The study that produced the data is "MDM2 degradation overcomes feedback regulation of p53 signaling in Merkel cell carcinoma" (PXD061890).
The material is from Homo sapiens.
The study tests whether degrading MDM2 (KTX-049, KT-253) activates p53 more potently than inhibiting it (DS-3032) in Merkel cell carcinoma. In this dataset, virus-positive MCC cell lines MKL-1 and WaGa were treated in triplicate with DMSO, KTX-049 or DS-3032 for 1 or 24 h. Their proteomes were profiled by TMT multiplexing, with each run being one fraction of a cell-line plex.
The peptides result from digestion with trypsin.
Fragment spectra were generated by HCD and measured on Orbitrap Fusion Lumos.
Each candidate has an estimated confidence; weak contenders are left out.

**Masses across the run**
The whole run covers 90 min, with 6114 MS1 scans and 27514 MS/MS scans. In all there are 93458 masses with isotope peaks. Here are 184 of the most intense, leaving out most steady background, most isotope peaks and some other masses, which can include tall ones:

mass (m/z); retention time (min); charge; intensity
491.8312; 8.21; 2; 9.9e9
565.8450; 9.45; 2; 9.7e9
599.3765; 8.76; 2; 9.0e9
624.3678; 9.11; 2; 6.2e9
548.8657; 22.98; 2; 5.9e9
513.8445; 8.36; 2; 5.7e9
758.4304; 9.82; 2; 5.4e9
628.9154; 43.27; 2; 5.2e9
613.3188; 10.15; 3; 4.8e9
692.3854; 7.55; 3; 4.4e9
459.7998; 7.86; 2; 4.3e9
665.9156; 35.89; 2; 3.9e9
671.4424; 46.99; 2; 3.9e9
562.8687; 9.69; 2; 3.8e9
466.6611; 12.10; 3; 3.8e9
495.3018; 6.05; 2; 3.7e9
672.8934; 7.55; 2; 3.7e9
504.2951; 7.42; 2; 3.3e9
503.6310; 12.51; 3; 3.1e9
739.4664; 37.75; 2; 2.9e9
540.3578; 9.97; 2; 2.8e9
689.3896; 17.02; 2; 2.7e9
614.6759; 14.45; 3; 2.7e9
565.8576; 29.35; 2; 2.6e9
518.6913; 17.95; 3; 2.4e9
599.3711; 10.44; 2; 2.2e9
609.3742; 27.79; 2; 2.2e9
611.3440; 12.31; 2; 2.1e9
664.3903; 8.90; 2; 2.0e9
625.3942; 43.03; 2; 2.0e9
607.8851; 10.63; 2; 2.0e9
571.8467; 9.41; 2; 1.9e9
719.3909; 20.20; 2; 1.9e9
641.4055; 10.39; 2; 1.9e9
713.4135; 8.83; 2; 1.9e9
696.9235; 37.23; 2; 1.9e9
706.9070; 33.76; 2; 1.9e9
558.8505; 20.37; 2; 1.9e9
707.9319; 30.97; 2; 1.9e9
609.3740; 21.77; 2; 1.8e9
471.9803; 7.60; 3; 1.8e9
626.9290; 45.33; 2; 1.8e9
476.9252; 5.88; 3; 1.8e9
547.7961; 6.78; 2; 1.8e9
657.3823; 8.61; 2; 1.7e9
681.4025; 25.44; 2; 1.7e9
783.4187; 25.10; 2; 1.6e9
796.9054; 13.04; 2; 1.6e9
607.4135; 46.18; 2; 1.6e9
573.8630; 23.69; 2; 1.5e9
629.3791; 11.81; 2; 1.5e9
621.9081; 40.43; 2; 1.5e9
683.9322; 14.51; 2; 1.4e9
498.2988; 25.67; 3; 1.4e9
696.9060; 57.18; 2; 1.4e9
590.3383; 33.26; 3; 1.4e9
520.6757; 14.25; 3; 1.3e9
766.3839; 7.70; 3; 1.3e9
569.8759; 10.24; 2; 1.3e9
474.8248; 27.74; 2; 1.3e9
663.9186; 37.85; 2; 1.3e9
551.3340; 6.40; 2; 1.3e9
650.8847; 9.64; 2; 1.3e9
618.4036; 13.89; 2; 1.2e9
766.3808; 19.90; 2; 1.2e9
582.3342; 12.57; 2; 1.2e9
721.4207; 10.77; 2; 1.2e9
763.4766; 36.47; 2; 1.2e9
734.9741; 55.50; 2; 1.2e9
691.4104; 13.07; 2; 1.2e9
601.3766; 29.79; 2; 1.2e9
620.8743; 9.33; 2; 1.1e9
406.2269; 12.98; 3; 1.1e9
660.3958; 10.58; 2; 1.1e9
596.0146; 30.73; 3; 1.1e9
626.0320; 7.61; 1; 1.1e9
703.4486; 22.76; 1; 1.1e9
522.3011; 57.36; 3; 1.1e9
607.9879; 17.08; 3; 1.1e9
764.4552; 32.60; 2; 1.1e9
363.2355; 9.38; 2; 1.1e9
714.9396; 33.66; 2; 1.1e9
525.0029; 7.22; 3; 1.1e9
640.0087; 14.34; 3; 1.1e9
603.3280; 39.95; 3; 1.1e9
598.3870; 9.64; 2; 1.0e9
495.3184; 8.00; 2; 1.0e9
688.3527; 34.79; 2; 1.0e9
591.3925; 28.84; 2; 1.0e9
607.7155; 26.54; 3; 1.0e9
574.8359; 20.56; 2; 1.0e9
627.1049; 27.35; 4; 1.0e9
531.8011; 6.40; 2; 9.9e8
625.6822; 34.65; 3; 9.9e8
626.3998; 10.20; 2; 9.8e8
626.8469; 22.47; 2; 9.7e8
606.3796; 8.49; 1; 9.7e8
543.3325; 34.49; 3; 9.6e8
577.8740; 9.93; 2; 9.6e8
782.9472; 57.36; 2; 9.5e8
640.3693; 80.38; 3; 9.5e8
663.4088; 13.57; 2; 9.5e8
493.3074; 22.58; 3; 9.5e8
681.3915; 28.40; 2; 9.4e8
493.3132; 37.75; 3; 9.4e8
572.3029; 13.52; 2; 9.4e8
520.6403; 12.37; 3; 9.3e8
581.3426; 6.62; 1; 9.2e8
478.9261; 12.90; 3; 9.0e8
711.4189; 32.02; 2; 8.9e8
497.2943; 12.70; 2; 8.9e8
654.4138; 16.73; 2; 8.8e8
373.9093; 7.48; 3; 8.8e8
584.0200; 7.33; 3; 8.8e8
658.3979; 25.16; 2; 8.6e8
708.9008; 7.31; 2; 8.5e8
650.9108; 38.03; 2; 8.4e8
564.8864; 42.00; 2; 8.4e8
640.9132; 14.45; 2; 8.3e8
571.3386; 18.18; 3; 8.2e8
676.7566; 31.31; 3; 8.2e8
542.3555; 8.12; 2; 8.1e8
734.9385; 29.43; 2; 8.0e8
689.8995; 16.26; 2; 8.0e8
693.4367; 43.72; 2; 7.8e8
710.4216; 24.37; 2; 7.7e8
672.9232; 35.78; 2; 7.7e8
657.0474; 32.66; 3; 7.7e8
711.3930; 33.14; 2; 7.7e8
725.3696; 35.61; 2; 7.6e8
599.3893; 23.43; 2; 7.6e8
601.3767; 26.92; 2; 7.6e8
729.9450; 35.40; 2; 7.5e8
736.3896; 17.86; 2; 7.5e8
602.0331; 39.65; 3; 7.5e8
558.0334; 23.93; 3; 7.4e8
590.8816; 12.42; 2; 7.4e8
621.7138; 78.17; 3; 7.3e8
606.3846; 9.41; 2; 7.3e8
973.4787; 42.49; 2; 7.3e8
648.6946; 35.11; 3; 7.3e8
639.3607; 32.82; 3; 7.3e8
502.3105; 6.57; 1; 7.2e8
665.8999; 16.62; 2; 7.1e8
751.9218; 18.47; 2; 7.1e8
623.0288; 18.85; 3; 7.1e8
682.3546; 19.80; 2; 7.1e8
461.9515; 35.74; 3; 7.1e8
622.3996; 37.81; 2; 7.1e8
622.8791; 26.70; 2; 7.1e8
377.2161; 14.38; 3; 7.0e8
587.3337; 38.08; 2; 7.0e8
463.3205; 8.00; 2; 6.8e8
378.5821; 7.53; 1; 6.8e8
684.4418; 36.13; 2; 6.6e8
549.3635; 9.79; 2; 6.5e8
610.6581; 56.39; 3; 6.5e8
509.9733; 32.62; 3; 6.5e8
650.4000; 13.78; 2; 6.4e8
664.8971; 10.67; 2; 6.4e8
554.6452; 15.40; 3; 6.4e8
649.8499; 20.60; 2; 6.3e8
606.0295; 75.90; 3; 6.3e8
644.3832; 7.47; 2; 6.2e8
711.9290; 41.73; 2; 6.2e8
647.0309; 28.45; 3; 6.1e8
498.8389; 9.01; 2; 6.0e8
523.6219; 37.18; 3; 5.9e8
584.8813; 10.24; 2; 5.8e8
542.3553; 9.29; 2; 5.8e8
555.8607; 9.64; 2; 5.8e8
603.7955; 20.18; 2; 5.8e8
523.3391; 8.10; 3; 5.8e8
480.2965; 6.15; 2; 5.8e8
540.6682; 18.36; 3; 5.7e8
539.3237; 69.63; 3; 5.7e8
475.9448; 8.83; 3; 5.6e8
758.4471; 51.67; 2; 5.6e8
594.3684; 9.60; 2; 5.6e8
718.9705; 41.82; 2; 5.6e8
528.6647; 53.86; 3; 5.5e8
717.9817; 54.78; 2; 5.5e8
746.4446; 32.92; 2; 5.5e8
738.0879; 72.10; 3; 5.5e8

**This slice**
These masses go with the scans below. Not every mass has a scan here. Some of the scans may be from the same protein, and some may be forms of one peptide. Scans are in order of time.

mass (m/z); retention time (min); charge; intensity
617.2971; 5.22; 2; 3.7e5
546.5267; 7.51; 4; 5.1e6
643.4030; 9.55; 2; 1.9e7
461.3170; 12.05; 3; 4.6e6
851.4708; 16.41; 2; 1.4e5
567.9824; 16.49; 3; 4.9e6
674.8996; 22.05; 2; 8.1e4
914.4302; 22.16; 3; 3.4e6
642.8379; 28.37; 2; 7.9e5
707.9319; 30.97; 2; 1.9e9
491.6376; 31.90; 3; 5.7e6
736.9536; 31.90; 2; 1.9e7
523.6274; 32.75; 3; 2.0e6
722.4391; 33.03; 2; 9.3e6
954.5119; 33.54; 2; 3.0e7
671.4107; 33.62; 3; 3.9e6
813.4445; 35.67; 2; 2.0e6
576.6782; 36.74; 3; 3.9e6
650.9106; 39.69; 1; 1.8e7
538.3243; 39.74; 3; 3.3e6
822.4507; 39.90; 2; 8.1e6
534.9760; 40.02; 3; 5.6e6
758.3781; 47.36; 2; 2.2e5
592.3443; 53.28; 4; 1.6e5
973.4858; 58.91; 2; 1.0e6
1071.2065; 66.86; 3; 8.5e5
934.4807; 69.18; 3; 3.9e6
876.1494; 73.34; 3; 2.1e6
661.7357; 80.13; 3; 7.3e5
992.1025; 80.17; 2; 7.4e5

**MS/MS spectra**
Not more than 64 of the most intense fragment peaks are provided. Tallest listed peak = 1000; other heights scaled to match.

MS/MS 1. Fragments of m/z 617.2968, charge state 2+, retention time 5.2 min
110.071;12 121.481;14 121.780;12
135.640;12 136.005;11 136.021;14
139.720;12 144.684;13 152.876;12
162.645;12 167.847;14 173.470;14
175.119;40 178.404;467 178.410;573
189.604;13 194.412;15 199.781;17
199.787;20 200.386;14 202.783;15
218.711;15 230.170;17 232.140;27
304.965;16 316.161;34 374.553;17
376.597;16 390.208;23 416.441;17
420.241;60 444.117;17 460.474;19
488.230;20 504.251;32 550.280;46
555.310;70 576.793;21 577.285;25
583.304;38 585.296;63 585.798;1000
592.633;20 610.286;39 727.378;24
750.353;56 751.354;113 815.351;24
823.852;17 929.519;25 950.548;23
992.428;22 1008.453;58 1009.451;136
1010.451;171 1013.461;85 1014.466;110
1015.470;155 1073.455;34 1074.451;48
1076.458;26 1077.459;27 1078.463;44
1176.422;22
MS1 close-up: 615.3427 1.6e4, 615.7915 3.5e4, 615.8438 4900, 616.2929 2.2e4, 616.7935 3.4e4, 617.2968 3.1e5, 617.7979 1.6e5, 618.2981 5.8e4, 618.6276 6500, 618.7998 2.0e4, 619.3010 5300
Assignments: 175.119 [y1+], 232.140 [y2+], 390.208 [y4+], 504.251 [y5+], 420.241 [b1+], 583.304 [b2+], 316.161 [y3-NH3+], 750.353 [y7-CH4SO+], 555.310 [a2+], 585.296 [p-CH4SO++]
Peptide: [+304.2071]-DYM[+15.9949]NGTGR - strong, 90%

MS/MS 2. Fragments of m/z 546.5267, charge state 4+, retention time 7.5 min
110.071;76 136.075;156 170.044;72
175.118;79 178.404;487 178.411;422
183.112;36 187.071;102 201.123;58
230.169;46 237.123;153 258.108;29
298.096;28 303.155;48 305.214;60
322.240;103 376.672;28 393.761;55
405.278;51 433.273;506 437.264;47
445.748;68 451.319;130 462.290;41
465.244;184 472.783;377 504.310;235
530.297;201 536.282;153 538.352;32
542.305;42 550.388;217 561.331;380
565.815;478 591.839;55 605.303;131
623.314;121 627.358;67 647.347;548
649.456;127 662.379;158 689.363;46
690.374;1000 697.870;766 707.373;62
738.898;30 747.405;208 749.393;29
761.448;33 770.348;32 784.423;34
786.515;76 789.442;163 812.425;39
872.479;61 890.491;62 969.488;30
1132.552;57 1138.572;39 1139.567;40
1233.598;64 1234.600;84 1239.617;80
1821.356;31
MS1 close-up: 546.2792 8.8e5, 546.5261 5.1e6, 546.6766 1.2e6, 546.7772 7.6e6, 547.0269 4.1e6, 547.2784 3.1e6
Assignments: 451.319 [y1+], 550.388 [y2+], 649.456 [y3+], 786.515 [y4+], 393.761 [y4++], 462.290 [y5++], 542.305 [y6++], 591.839 [y7++], 627.358 [y8++], 707.373 [y9++], 465.244 [b1+], 536.282 [b2+], 623.314 [b3+], 770.348 [b4+], 605.303 [b3-H2O+], 110.071 [H immonium], 305.214 [cleaved tag]
Peptide: [+304.2071]-C[+57.0215]ASM[+15.9949]C[+57.0215]AVC[+57.0215]HHVVK[+304.2071] - very strong, 99%

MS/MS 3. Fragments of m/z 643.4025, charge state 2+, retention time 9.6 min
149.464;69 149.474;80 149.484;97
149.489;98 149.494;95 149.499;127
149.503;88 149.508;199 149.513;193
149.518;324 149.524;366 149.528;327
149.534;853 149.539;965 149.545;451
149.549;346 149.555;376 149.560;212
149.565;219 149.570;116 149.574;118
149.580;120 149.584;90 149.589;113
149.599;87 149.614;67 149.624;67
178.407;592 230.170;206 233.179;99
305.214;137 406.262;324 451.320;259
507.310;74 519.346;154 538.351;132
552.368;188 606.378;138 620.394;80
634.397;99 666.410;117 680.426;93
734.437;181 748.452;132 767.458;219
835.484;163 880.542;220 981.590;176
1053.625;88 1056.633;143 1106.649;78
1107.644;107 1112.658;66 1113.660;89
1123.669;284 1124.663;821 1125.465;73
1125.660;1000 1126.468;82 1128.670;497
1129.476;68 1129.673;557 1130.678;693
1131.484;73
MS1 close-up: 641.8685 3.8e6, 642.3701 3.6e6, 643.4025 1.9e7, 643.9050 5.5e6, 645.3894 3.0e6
Assignments: 451.320 [y1+], 666.410 [y4+], 767.458 [y5+], 880.542 [y6+], 406.262 [b1+], 519.346 [b2+], 620.394 [b3+], 835.484 [b6+], 634.397 [p-H2O++], 305.214 [cleaved tag]
Peptide: [+304.2071]-TLTSAGK[+304.2071] - strong, 85%

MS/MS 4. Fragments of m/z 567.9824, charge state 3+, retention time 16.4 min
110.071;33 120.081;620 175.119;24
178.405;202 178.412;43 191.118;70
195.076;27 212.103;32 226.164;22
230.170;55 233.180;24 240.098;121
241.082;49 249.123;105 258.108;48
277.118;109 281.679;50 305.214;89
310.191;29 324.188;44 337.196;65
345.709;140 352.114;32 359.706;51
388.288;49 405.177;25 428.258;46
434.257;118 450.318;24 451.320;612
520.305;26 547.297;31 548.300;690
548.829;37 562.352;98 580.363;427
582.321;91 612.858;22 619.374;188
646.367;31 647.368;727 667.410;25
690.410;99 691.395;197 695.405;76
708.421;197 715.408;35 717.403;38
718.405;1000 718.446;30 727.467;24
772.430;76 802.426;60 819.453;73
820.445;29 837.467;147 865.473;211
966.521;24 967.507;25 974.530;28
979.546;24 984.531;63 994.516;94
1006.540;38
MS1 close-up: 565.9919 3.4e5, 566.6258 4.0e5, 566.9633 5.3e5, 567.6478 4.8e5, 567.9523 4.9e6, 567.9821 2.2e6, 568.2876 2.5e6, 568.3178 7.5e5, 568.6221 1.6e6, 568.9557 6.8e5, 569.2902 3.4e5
Assignments: 451.320 [y1+], 226.164 [y1++], 580.363 [y2+], 708.421 [y3+], 837.467 [y4+], 984.531 [y5+], 434.257 [b1+], 548.300 [b2+], 647.368 [b3+], 718.405 [b4+], 865.473 [b5+], 994.516 [b6+], 562.352 [y2-H2O+], 281.679 [y2-H2O++], 690.410 [y3-H2O+], 691.395 [y3-NH3+], 345.709 [y3-H2O++], 819.453 [y4-H2O+], 820.445 [y4-NH3+], 966.521 [y5-H2O+], 967.507 [y5-NH3+], 520.305 [a2+], 619.374 [a3+], 240.098 [int(EQ-H2O)], 249.123 [int(FE-CO)], 258.108 [int(EQ)], 277.118 [int(FE)], 405.177 [int(FEQ)], 120.081 [F immonium], 305.214 [cleaved tag]
Peptide: [+304.2071]-ENVAFEQEK[+304.2071] - very strong, 99%

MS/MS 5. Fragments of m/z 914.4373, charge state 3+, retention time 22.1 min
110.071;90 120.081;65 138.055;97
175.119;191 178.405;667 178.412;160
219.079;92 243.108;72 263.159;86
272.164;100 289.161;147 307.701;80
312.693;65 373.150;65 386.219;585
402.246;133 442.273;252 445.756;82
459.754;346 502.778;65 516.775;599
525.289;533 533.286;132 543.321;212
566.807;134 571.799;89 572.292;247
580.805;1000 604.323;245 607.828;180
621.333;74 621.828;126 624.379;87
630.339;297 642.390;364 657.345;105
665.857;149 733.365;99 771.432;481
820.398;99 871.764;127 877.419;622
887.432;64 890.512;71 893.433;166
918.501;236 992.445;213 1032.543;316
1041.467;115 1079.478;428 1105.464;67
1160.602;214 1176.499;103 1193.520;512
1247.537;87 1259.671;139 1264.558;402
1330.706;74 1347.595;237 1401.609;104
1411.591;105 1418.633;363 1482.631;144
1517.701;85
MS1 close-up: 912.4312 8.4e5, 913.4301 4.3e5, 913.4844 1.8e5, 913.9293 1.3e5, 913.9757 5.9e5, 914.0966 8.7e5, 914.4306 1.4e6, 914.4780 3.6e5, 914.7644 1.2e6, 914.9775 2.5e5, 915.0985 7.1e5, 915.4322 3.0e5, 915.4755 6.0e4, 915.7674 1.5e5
Assignments: 175.119 [y1+], 289.161 [y2+], 402.246 [y3+], 533.286 [y4+], 604.323 [y5+], 733.365 [y6+], 820.398 [y7+], 877.419 [y8+], 992.445 [y9+], 1079.478 [y10+], 1193.520 [y11+], 1264.558 [y12+], 1411.591 [y13+], 1482.631 [y14+], 442.273 [b1+], 543.321 [b2+], 272.164 [b2++], 642.390 [b3+], 771.432 [b4+], 386.219 [b4++], 918.501 [b5+], 459.754 [b5++], 1032.543 [b6+], 516.775 [b6++], 1160.602 [b7+], 580.805 [b7++], 1259.671 [b8+], 630.339 [b8++], 1330.706 [b9+], 665.857 [b9++], 1176.499 [y11-NH3+], 1247.537 [y12-NH3+], 1347.595 [y13-CH4SO+], 1418.633 [y14-CH4SO+], 1517.701 [y15-CH4SO+], 263.159 [b2-H2O++], 624.379 [b3-H2O+], 312.693 [b3-H2O++], 571.799 [b7-H2O++], 572.292 [b7-NH3++], 621.333 [b8-H2O++], 621.828 [b8-NH3++], 657.345 [b9-NH3++], 219.079 [int(AM[+15.9949])], 243.108 [int(NQ)], 110.071 [H immonium], 120.081 [F immonium]
Peptide: [+304.2071]-HTVEFNQVAM[+15.9949]ANSDGSEAMLNR - very strong, 99%

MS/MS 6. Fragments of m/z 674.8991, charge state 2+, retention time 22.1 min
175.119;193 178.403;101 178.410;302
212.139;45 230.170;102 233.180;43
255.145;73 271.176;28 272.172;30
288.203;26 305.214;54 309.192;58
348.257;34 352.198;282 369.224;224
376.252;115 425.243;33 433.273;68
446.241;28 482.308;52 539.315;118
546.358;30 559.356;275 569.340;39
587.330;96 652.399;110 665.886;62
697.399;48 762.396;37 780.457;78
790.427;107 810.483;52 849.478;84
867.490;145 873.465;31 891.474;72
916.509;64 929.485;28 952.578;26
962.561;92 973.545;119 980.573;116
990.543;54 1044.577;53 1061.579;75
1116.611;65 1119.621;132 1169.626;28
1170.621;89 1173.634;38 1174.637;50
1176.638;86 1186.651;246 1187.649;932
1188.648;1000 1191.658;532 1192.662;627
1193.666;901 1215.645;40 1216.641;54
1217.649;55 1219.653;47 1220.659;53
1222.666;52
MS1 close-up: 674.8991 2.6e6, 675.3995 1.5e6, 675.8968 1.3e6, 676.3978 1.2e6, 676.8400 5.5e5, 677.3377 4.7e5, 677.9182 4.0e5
Assignments: 175.119 [y1+], 272.172 [y2+], 369.224 [y3+], 482.308 [y4+], 569.340 [y5+], 697.399 [y6+], 810.483 [y7+], 973.545 [y8+], 376.252 [b1+], 539.315 [b2+], 652.399 [b3+], 780.457 [b4+], 867.490 [b5+], 980.573 [b6+], 255.145 [y2-NH3+], 352.198 [y3-NH3+], 849.478 [b5-H2O+], 962.561 [b6-H2O+], 348.257 [a1+], 952.578 [a6+], 305.214 [cleaved tag]
Peptide: [+304.2071]-AYIQSLPPR - very strong, 99%

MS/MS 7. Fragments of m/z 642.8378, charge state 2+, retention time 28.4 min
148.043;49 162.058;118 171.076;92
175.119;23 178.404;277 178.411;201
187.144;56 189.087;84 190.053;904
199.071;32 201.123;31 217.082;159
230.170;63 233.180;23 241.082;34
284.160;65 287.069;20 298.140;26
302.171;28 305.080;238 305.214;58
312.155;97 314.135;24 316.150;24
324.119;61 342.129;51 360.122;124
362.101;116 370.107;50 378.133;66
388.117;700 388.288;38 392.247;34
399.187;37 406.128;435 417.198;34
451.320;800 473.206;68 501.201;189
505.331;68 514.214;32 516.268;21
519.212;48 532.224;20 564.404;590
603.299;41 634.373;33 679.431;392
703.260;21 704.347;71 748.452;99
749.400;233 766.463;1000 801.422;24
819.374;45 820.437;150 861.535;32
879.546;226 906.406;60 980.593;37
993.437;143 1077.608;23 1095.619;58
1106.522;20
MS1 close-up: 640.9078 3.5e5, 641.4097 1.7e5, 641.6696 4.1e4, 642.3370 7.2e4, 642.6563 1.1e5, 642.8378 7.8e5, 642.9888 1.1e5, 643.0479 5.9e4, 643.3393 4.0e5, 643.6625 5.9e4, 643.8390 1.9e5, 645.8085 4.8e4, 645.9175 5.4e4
Assignments: 451.320 [y1+], 564.404 [y2+], 679.431 [y3+], 766.463 [y4+], 879.546 [y5+], 980.593 [y6+], 1095.619 [y7+], 190.053 [b1+], 305.080 [b2+], 406.128 [b3+], 519.212 [b4+], 748.452 [y4-H2O+], 861.535 [y5-H2O+], 1077.608 [y7-H2O+], 241.082 [b2-CH4SO+], 287.069 [b2-H2O+], 342.129 [b3-CH4SO+], 388.117 [b3-H2O+], 501.201 [b4-H2O+], 703.260 [b6-H2O+], 162.058 [a1+], 378.133 [a3+], 189.087 [int(DT-CO)], 199.071 [int(DT-H2O)], 201.123 [int(LS)], 217.082 [int(DT)], 284.160 [int(TLS-H2O)], 298.140 [int(LSD-H2O)], 302.171 [int(TLS)], 316.150 [int(LSD)], 417.198 [int(DTLS)], 305.214 [cleaved tag]
Peptide: [+42.0106]-M[+15.9949]DTLSDLK[+304.2071] - very strong, 99%

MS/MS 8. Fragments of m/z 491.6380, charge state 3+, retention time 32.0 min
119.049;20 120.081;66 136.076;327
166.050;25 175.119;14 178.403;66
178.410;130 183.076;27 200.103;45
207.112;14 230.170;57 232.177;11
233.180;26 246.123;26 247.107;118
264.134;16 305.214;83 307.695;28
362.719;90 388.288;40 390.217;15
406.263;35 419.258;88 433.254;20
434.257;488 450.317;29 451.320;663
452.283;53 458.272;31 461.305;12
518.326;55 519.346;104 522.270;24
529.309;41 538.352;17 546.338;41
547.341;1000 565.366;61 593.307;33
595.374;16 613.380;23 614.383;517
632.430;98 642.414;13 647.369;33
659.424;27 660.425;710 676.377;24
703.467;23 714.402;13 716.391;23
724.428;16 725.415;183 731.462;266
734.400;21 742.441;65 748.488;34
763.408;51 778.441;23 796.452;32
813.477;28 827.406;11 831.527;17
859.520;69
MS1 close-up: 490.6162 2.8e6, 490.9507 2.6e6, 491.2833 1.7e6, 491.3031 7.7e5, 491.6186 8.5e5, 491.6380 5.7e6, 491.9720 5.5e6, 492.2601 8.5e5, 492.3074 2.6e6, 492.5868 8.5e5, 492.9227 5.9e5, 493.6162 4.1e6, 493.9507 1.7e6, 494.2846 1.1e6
Assignments: 451.320 [y1+], 614.383 [y2+], 307.695 [y2++], 742.441 [y3+], 813.477 [y4+], 434.257 [b1+], 547.341 [b2+], 660.425 [b3+], 731.462 [b4+], 859.520 [b5+], 724.428 [y3-H2O+], 725.415 [y3-NH3+], 796.452 [y4-NH3+], 642.414 [b3-H2O+], 406.263 [a1+], 519.346 [a2+], 632.430 [a3+], 703.467 [a4+], 831.527 [a5+], 200.103 [int(AQ)], 136.076 [Y immonium], 305.214 [cleaved tag]
Peptide: [+304.2071]-ELLAQYK[+304.2071] - very strong, 99%

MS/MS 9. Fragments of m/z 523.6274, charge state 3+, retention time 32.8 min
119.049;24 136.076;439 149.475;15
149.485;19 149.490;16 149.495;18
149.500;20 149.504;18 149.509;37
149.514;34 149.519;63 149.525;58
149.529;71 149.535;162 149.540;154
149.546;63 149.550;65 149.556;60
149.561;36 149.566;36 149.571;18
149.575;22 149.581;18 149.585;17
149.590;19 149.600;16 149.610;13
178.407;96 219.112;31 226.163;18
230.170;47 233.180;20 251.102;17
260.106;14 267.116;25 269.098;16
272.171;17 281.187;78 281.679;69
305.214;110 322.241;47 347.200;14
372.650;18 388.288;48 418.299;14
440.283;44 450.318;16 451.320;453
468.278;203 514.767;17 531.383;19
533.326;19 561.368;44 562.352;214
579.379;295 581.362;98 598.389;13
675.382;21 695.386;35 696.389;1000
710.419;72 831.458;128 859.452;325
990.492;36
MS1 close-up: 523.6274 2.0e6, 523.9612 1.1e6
Assignments: 451.320 [y1+], 226.163 [y1++], 579.379 [y2+], 710.419 [y3+], 468.278 [b1+], 581.362 [b2+], 696.389 [b3+], 859.452 [b4+], 990.492 [b5+], 561.368 [y2-H2O+], 562.352 [y2-NH3+], 281.679 [y2-NH3++], 347.200 [y3-NH3++], 440.283 [a1+], 831.458 [a4+], 260.106 [int(MQ)], 136.076 [Y immonium], 305.214 [cleaved tag]
Peptide: [+304.2071]-YLDYMQK[+304.2071] - very strong, 99%

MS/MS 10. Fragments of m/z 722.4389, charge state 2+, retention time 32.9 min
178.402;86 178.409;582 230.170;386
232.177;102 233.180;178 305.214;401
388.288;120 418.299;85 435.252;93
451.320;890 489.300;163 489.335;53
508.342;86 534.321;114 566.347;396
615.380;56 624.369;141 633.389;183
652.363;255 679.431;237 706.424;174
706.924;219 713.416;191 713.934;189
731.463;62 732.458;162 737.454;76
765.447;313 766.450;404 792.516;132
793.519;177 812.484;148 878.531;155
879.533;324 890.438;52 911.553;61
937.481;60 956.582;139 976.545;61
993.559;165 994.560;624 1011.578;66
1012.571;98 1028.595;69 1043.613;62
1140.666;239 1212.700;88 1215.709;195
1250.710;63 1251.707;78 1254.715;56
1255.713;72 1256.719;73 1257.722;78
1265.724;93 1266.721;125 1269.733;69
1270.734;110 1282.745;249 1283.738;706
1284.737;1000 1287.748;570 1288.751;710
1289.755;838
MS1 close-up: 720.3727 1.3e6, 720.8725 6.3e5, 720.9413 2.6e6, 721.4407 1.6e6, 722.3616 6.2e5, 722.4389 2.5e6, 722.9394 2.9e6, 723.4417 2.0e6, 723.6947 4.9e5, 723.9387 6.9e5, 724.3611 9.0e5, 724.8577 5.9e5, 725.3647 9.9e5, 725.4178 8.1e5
Assignments: 451.320 [y1+], 566.347 [y2+], 679.431 [y3+], 792.516 [y4+], 489.300 [b2+], 652.363 [b3+], 765.447 [b4+], 878.531 [b5+], 993.559 [b6+], 624.369 [a3+], 737.454 [a4+], 305.214 [cleaved tag]
Peptide: [+304.2071]-PSYLIDK[+304.2071] - moderate, 65%

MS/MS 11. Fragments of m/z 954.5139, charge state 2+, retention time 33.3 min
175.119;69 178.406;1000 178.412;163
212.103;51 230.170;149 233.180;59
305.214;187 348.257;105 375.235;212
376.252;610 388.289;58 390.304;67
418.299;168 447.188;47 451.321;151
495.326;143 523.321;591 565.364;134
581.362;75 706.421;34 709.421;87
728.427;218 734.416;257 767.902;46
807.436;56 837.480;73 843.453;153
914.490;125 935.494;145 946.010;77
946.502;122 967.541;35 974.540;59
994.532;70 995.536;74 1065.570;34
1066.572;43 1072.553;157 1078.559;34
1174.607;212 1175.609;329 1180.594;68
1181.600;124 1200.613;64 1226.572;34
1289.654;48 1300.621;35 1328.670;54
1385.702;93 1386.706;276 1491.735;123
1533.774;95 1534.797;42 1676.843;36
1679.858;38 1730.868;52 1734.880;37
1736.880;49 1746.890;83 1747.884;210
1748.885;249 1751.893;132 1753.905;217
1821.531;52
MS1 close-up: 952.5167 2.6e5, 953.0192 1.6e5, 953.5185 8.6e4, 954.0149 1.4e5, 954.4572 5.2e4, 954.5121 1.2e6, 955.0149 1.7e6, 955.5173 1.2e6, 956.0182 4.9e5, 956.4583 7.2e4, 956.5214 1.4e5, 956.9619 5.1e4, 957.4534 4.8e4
Assignments: 451.321 [y1+], 565.364 [y2+], 728.427 [y3+], 843.453 [y4+], 914.490 [y5+], 1174.607 [y7+], 1385.702 [y9+], 376.252 [b1+], 523.321 [b2+], 734.416 [b4+], 994.532 [b6+], 1065.570 [b7+], 1180.594 [b8+], 348.257 [a1+], 495.326 [a2+], 706.421 [a4+], 447.188 [int(PYAD)], 305.214 [cleaved tag], 995.536 [b6+ 13C], 1066.572 [b7+ 13C]
Peptide: [+304.2071]-AFPNPYADYNK[+304.2071] - very strong, 99%

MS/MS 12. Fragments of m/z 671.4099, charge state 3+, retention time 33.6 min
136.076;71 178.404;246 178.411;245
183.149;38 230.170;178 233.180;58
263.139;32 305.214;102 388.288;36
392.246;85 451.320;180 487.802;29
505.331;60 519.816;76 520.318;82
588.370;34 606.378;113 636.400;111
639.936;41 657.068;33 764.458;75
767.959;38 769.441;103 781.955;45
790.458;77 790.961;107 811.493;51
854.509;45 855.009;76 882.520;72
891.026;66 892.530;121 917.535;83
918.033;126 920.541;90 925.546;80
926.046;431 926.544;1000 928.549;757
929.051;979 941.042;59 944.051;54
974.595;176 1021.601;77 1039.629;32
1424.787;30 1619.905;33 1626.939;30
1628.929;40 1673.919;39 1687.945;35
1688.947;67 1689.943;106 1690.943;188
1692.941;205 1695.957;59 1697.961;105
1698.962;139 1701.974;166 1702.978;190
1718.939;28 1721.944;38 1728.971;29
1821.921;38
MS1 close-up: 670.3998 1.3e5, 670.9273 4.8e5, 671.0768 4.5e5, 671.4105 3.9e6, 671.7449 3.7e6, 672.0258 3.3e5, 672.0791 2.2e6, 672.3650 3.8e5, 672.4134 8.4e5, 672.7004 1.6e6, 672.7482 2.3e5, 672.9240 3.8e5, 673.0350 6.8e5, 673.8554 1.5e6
Assignments: 451.320 [y1+], 636.400 [y3+], 764.458 [y4+], 974.595 [y6+], 487.802 [y6++], 392.246 [b1+], 505.331 [b2+], 606.378 [b3+], 769.441 [b4+], 882.520 [b5+], 519.816 [b6++], 588.370 [b3-H2O+], 1021.601 [b6-NH3+], 136.076 [Y immonium], 305.214 [cleaved tag], 520.318 [b6++ 13C]
Peptide: [+304.2071]-SLTYLRPLQGQK[+304.2071] - very strong, 99%

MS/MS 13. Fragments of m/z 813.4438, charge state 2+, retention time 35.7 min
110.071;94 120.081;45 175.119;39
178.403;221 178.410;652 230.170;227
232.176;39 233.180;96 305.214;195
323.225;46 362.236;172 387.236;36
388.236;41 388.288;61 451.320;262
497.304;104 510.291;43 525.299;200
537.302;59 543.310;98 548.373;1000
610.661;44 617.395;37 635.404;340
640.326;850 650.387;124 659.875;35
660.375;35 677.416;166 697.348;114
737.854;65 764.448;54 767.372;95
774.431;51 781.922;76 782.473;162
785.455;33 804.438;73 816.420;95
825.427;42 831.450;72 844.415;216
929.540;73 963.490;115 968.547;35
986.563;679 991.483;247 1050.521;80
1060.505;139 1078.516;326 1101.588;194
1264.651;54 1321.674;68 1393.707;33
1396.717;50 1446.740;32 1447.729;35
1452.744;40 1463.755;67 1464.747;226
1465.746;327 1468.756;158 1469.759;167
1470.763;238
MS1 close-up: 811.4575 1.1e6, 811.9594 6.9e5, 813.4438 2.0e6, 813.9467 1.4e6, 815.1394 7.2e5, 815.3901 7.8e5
Assignments: 451.320 [y1+], 548.373 [y2+], 635.404 [y3+], 782.473 [y4+], 929.540 [y5+], 986.563 [y6+], 1101.588 [y7+], 1264.651 [y8+], 362.236 [b1+], 525.299 [b2+], 640.326 [b3+], 697.348 [b4+], 844.415 [b5+], 991.483 [b6+], 1078.516 [b7+], 617.395 [y3-H2O+], 968.547 [y6-H2O+], 1060.505 [b7-H2O+], 497.304 [a2+], 816.420 [a5+], 963.490 [a6+], 1050.521 [a7+], 804.438 [p-H2O++], 120.081 [F immonium], 305.214 [cleaved tag]
Peptide: [+304.2071]-GYDGFFSPK[+304.2071] - very strong, 99%

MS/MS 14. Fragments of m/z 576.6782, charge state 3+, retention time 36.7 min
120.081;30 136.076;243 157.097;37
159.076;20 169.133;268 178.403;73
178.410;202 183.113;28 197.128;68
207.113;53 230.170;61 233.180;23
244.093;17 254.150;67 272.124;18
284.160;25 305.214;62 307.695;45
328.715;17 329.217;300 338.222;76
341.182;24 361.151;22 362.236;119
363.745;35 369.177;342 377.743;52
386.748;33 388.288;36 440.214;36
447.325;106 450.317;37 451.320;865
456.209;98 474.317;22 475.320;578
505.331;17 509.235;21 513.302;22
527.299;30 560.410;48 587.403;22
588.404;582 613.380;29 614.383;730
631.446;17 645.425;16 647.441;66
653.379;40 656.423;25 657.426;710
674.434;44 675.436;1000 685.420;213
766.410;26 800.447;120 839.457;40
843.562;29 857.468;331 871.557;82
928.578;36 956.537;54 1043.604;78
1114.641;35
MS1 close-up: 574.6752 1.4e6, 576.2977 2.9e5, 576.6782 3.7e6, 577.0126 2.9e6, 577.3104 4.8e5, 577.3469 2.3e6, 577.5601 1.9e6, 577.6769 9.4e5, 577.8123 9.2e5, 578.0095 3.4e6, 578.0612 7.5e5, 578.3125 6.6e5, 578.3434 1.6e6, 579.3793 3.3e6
Assignments: 451.320 [y1+], 614.383 [y2+], 307.695 [y2++], 685.420 [y3+], 800.447 [y4+], 857.468 [y5+], 956.537 [y6+], 527.299 [y7++], 362.236 [b1+], 475.320 [b2+], 588.404 [b3+], 675.436 [b4+], 871.557 [b6+], 928.578 [b7+], 1043.604 [b8+], 1114.641 [b9+], 839.457 [y5-H2O+], 657.426 [b4-H2O+], 447.325 [a2+], 560.410 [a3+], 647.441 [a4+], 843.562 [a6+], 157.097 [int(VG)], 169.133 [int(PV-CO)], 197.128 [int(PV)], 244.093 [int(GDA)], 254.150 [int(PVG)], 272.124 [int(VGD)], 284.160 [int(SPV)], 341.182 [int(SPVG)], 369.177 [int(PVGD)], 440.214 [int(PVGDA)], 136.076 [Y immonium], 305.214 [cleaved tag]
Peptide: [+304.2071]-GIISPVGDAYK[+304.2071] - very strong, 99%

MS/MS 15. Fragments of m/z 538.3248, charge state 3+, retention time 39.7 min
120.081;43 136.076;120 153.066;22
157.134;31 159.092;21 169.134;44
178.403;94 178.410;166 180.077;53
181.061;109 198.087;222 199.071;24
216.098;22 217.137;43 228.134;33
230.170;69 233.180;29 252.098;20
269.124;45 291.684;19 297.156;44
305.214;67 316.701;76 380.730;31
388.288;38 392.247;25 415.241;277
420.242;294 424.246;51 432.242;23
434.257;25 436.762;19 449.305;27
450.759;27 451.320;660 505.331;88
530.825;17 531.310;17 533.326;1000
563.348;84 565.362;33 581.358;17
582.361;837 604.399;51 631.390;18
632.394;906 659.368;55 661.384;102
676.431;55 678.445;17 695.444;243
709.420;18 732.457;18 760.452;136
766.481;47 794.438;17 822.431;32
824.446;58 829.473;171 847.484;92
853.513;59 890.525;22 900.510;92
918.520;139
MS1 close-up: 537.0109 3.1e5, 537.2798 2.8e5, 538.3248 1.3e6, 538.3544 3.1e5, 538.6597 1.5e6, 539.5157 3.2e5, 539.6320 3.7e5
Assignments: 451.320 [y1+], 582.361 [y2+], 291.684 [y2++], 695.444 [y3+], 766.481 [y4+], 853.513 [y5+], 420.242 [b1+], 533.326 [b2+], 632.394 [b3+], 760.452 [b4+], 847.484 [b5+], 918.520 [b6+], 829.473 [b5-H2O+], 900.510 [b6-H2O+], 392.247 [a1+], 505.331 [a2+], 604.399 [a3+], 732.457 [a4+], 890.525 [a6+], 198.087 [int(QS-H2O)], 216.098 [int(QS)], 228.134 [int(VQ)], 305.214 [cleaved tag]
Peptide: [+304.2071]-DIVQSAIMK[+304.2071] - very strong, 99%

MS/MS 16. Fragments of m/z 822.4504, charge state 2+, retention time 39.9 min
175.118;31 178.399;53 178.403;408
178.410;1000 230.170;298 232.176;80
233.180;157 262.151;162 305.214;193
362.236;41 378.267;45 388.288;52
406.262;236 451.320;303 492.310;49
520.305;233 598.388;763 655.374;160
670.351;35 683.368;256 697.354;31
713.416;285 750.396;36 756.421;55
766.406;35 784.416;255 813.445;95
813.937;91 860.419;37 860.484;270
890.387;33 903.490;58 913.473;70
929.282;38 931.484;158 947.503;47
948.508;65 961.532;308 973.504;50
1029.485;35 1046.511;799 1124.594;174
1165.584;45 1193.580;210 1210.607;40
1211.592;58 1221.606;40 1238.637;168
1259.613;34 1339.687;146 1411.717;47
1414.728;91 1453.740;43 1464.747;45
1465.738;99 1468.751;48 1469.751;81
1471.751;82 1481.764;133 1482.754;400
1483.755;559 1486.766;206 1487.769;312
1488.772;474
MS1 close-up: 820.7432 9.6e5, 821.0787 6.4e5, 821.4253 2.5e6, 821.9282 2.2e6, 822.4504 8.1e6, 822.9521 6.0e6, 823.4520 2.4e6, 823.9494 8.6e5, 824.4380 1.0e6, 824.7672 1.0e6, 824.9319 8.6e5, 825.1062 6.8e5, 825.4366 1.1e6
Assignments: 451.320 [y1+], 598.388 [y2+], 713.416 [y3+], 860.484 [y4+], 961.532 [y5+], 1124.594 [y6+], 1238.637 [y7+], 406.262 [b1+], 520.305 [b2+], 683.368 [b3+], 784.416 [b4+], 931.484 [b5+], 1046.511 [b6+], 1193.580 [b7+], 1221.606 [y7-NH3+], 766.406 [b4-H2O+], 913.473 [b5-H2O+], 1029.485 [b6-NH3+], 378.267 [a1+], 492.310 [a2+], 655.374 [a3+], 756.421 [a4+], 903.490 [a5+], 1165.584 [a7+], 813.445 [p-H2O++], 813.937 [p-NH3++], 305.214 [cleaved tag]
Peptide: [+304.2071]-TNYTFDFK[+304.2071] - very strong, 99%

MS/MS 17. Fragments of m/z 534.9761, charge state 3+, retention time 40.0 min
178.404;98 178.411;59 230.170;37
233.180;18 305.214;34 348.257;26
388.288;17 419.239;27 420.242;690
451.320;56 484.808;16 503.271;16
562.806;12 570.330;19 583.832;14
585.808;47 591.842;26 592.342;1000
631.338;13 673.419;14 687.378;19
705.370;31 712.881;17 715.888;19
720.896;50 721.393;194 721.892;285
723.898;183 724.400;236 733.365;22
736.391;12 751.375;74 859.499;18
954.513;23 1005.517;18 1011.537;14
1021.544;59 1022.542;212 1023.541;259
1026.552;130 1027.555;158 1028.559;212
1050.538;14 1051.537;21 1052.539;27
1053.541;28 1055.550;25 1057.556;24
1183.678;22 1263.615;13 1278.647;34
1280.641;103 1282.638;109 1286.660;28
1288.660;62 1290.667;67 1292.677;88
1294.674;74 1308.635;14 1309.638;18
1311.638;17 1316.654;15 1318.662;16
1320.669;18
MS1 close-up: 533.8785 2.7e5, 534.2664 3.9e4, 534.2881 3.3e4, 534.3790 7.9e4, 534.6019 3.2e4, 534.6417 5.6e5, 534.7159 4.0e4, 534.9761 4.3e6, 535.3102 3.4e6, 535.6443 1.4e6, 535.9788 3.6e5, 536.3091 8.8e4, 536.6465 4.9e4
Assignments: -
Peptide: unidentified

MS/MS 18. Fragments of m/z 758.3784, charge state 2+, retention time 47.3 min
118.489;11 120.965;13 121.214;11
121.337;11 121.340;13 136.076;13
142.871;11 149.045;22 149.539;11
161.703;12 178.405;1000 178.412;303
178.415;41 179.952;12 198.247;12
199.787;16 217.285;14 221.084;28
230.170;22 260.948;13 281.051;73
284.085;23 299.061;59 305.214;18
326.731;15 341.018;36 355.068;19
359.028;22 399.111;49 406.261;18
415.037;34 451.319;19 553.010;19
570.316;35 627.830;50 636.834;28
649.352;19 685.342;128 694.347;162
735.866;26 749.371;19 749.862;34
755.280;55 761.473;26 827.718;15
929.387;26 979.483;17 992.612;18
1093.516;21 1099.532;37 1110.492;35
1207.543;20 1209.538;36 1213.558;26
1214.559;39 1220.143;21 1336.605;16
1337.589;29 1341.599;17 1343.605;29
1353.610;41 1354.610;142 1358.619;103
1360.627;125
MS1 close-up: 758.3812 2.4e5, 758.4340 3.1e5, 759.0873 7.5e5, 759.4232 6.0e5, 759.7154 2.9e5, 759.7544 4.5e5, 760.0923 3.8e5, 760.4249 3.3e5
Assignments: 284.085 [y2+], 399.111 [y3+], 755.280 [y6+], 1110.492 [y9+], 406.261 [b1+], 761.473 [b4+], 749.371 [p-H2O++], 749.862 [p-NH3++], 305.214 [cleaved tag]
Peptide: [+304.2071]-TLLEQLDDDQ, carrying a sodium ion in place of a proton (+21.982 Da) at an undetermined site - very weak, 30%

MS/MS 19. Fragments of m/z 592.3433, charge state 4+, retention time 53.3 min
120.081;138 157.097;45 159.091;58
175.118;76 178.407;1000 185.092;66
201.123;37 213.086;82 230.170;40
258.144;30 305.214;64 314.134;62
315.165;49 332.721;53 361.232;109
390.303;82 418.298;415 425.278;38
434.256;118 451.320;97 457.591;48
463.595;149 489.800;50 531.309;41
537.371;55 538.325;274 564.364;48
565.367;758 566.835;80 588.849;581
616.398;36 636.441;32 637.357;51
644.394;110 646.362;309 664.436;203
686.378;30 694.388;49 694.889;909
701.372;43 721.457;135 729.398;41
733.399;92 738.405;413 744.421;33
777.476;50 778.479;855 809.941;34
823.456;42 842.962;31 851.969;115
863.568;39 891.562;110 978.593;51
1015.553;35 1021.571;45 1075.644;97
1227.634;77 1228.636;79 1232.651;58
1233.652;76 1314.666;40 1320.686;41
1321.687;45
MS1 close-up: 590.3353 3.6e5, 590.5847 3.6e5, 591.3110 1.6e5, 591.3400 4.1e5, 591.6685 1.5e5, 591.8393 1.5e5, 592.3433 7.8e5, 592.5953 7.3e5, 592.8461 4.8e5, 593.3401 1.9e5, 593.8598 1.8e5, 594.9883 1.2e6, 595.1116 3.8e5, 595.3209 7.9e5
Assignments: 175.118 [y1+], 425.278 [y4++], 489.800 [y5++], 538.325 [y6++], 588.849 [y7++], 646.362 [y8++], 694.889 [y9++], 463.595 [y9+++], 738.405 [y10++], 823.456 [y12++], 851.969 [y13++], 418.298 [b1+], 565.367 [b2+], 664.436 [b3+], 721.457 [b4+], 778.479 [b5+], 891.562 [b6+], 978.593 [b7+], 1075.644 [b8+], 637.357 [y8-H2O++], 686.378 [y9-NH3++], 729.398 [y10-H2O++], 842.962 [y13-H2O++], 390.303 [a1+], 537.371 [a2+], 636.441 [a3+], 863.568 [a6+], 157.097 [int(VG)], 185.092 [int(SP)], 201.123 [int(LS)], 213.086 [int(PD)], 258.144 [int(GLS)], 314.134 [int(PDT)], 315.165 [int(GGLS)], 120.081 [F immonium], 305.214 [cleaved tag]
Peptide: [+304.2071]-IFVGGLSPDTPEEK[+304.2071]IR - very strong, 99%

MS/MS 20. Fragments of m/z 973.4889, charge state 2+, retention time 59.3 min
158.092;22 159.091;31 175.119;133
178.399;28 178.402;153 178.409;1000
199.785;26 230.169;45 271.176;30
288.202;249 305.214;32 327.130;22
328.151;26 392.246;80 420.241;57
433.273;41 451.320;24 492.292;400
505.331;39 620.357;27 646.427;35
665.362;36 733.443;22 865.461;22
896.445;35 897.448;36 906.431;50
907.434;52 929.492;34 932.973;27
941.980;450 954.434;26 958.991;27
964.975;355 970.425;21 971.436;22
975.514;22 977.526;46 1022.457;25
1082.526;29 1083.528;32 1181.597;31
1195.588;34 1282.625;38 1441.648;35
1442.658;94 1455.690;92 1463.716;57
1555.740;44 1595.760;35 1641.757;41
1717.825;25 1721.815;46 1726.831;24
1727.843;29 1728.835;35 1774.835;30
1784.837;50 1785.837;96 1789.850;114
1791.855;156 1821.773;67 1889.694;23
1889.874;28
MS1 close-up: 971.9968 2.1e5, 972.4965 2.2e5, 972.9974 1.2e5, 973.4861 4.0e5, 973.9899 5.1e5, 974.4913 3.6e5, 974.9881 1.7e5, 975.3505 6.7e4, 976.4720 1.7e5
Assignments: 175.119 [y1+], 288.202 [y2+], 492.292 [y4+], 1441.648 [y13+], 392.246 [b1+], 505.331 [b2+], 665.362 [b3+], 896.445 [b6+], 1082.526 [b7+], 1181.597 [b8+], 158.092 [y1-NH3+], 271.176 [y2-NH3+], 964.975 [p-NH3++], 159.091 [W immonium], 305.214 [cleaved tag], 897.448 [b6+ 13C], 1083.528 [b7+ 13C]
Peptide: [+304.2071]-SLC[+57.0215]SGSWVSADGFLR - very strong, 99%

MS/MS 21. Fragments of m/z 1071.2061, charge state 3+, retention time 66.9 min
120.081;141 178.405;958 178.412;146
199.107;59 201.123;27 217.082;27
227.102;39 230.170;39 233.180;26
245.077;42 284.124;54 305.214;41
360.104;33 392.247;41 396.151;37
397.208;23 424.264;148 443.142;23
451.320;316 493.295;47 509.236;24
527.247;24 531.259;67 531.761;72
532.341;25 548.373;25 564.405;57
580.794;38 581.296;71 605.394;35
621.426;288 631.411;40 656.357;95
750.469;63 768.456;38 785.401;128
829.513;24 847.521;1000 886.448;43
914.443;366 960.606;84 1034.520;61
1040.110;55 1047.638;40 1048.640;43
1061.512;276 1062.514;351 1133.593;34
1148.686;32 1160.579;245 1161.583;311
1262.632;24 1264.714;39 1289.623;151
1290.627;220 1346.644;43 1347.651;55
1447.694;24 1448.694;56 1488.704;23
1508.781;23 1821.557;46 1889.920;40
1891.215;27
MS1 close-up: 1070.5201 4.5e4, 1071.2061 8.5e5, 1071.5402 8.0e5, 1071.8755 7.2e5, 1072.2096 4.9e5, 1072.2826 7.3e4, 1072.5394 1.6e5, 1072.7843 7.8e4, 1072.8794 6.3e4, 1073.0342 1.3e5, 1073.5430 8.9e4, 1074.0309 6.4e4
Assignments: 451.320 [y1+], 564.405 [y2+], 621.426 [y3+], 750.469 [y4+], 847.521 [y5+], 424.264 [y5++], 960.606 [y6+], 1047.638 [y7+], 1148.686 [y8+], 392.247 [b1+], 493.295 [b2+], 656.357 [b3+], 785.401 [b4+], 914.443 [b5+], 1061.512 [b6+], 1160.579 [b7+], 1289.623 [b8+], 1346.644 [b9+], 1447.694 [b10+], 829.513 [y5-H2O+], 886.448 [a5+], 199.107 [int(PE-CO)], 201.123 [int(SL)], 217.082 [int(DT)], 227.102 [int(PE)], 245.077 [int(DE)], 284.124 [int(PEG)], 360.104 [int(DED)], 397.208 [int(LPEG)], 120.081 [F immonium], 305.214 [cleaved tag], 1048.640 [y7+ 13C], 1062.514 [b6+ 13C], 1161.583 [b7+ 13C], 1290.627 [b8+ 13C], 1347.651 [b9+ 13C]
Peptide: [+304.2071]-STYEEFVEGTGSLDEDTSLPEGLK[+304.2071] - very strong, 99%

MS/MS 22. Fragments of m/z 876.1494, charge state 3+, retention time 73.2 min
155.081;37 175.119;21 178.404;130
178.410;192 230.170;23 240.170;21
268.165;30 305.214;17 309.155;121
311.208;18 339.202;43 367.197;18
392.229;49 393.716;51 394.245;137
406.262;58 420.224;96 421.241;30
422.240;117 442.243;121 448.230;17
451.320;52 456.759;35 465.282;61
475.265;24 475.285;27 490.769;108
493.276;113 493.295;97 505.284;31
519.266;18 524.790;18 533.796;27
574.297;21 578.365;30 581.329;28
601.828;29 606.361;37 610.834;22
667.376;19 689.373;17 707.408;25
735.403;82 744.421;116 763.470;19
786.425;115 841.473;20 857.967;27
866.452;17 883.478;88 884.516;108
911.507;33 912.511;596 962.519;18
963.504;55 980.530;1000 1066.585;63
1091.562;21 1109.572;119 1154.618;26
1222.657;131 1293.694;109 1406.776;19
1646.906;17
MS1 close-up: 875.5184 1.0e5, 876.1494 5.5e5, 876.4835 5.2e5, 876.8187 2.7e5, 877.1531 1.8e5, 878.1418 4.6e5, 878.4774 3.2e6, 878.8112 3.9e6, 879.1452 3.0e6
Assignments: 175.119 [y1+], 448.230 [y3+], 519.266 [y4+], 689.373 [y6+], 786.425 [y7+], 393.716 [y7++], 883.478 [y8+], 442.243 [y8++], 980.530 [y9+], 490.769 [y9++], 1109.572 [y10+], 1222.657 [y11+], 1293.694 [y12+], 1406.776 [y13+], 857.967 [y17++], 406.262 [b1+], 493.295 [b2+], 744.421 [b5+], 841.473 [b6+], 912.511 [b7+], 1066.585 [b9+], 1646.906 [b15+], 866.452 [y8-NH3+], 962.519 [y9-H2O+], 963.504 [y9-NH3+], 1091.562 [y10-H2O+], 475.285 [b2-H2O+], 884.516 [a7+], 155.081 [int(PG)], 268.165 [int(PGL)], 309.155 [int(PGPG)], 339.202 [int(PGLA)], 420.224 [int(PPGPA)], 422.240 [int(PGPGL)], 493.276 [int(PGPGLA)], 581.329 [int(PGLALE)], 305.214 [cleaved tag]
Peptide: [+304.2071]-TSPPGPAPGPGLALEPPPGLASWR - very strong, 99%

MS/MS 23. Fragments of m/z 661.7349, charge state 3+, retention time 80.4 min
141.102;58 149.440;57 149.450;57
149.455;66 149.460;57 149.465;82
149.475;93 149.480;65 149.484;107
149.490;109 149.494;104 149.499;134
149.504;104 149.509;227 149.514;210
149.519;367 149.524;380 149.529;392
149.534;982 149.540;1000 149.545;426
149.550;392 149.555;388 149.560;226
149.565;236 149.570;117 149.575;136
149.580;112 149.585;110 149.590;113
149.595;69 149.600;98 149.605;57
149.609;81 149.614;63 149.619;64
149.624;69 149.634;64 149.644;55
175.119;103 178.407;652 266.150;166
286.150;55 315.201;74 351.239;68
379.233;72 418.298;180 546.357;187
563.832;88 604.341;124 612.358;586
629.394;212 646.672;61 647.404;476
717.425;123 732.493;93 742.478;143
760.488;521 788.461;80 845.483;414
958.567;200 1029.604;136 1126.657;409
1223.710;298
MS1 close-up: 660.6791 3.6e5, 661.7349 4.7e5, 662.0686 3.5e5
Assignments: 175.119 [y1+], 604.341 [y5+], 717.425 [y6+], 788.461 [y7+], 845.483 [y8+], 958.567 [y9+], 1029.604 [y10+], 1126.657 [y11+], 563.832 [y11++], 1223.710 [y12+], 612.358 [y12++], 418.298 [b1+], 546.357 [b2+], 647.404 [b3+], 760.488 [b4+], 286.150 [y2-NH3+], 629.394 [b3-H2O+], 742.478 [b4-H2O+], 732.493 [a4+], 266.150 [int(PPA)], 379.233 [int(LPPA)]
Peptide: [+304.2071]-LQTLPPALGALSTLQR - very strong, 99%

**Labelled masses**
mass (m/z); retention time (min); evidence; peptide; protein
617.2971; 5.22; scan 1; [+304.2071]-DYM[+15.9949]NGTGR; NMNAT1
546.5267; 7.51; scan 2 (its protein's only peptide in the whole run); [+304.2071]-C[+57.0215]ASM[+15.9949]C[+57.0215]AVC[+57.0215]HHVVK[+304.2071]; WDR24 (rests on one peptide)
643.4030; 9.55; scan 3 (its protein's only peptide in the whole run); [+304.2071]-TLTSAGK[+304.2071]; CFAP299 (rests on one peptide)
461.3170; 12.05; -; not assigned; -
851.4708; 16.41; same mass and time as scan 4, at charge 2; [+304.2071]-ENVAFEQEK[+304.2071]; LACTB
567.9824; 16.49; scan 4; [+304.2071]-ENVAFEQEK[+304.2071]; LACTB
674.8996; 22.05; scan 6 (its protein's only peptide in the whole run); [+304.2071]-AYIQSLPPR; MAPK7 (rests on one peptide)
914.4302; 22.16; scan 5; [+304.2071]-HTVEFNQVAM[+15.9949]ANSDGSEAMLNR; CNOT6L
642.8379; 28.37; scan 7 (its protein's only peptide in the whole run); [+42.0106]-M[+15.9949]DTLSDLK[+304.2071]; PPP2R5E (rests on one peptide)
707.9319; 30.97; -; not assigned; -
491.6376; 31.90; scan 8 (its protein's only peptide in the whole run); [+304.2071]-ELLAQYK[+304.2071]; SUOX (rests on one peptide)
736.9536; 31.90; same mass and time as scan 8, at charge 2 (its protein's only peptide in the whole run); [+304.2071]-ELLAQYK[+304.2071]; SUOX (rests on one peptide)
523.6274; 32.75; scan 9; [+304.2071]-YLDYMQK[+304.2071]; LACTB
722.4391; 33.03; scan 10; [+304.2071]-PSYLIDK[+304.2071] (uncertain); -
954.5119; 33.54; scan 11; [+304.2071]-AFPNPYADYNK[+304.2071]; LANCL1
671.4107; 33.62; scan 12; [+304.2071]-SLTYLRPLQGQK[+304.2071]; NBAS
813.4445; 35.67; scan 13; [+304.2071]-GYDGFFSPK[+304.2071]; CNOT6L
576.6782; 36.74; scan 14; [+304.2071]-GIISPVGDAYK[+304.2071]; NMNAT1
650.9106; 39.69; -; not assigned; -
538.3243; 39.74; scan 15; [+304.2071]-DIVQSAIMK[+304.2071]; NBAS
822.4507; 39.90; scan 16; [+304.2071]-TNYTFDFK[+304.2071]; CNOT6L (or a close relative)
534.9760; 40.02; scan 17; not assigned; -
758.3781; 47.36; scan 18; [+304.2071]-TLLEQLDDDQ and a sodium ion in place of a proton (+21.982 Da), position not fixed by the fragments (only a guess); PRPF40A, if the peptide is right
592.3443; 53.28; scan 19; [+304.2071]-IFVGGLSPDTPEEK[+304.2071]IR; HNRNPD
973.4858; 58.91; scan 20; [+304.2071]-SLC[+57.0215]SGSWVSADGFLR; PRPF40A
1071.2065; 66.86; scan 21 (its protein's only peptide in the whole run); [+304.2071]-STYEEFVEGTGSLDEDTSLPEGLK[+304.2071]; AFG3L2 (rests on one peptide)
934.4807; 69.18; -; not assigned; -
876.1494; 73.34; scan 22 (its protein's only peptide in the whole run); [+304.2071]-TSPPGPAPGPGLALEPPPGLASWR; NUDT19 (rests on one peptide)
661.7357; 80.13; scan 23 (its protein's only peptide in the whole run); [+304.2071]-LQTLPPALGALSTLQR; PIDD1 (rests on one peptide)
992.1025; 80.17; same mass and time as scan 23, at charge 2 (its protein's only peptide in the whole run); [+304.2071]-LQTLPPALGALSTLQR; PIDD1 (rests on one peptide)

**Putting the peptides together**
- Scans 1 and 14: 2 peptides of Nicotinamide/nicotinic acid mononucleotide adenylyltransferase 1 (NMNAT1, Q9HAN9). These scans cover residues 33-40 and 46-56 of its 279 residues.
- Scans 4 and 9: 2 peptides of Serine beta-lactamase-like protein LACTB, mitochondrial (LACTB, P83111). These scans cover residues 244-252 and 343-349 of its 547 residues.
- Scans 5, 13 and 16: 3 peptides of CCR4-NOT transcription complex subunit 6-like (CNOT6L, Q96LI5). These scans cover residues 258-266, 298-319 and 478-485 of its 555 residues. 1 of the peptides could also come from a close relative.
- Scans 12 and 15: 2 peptides of NBAS subunit of NRZ tethering complex (NBAS, A2RRP1). These scans cover residues 1441-1452 and 2035-2043 of its 2371 residues.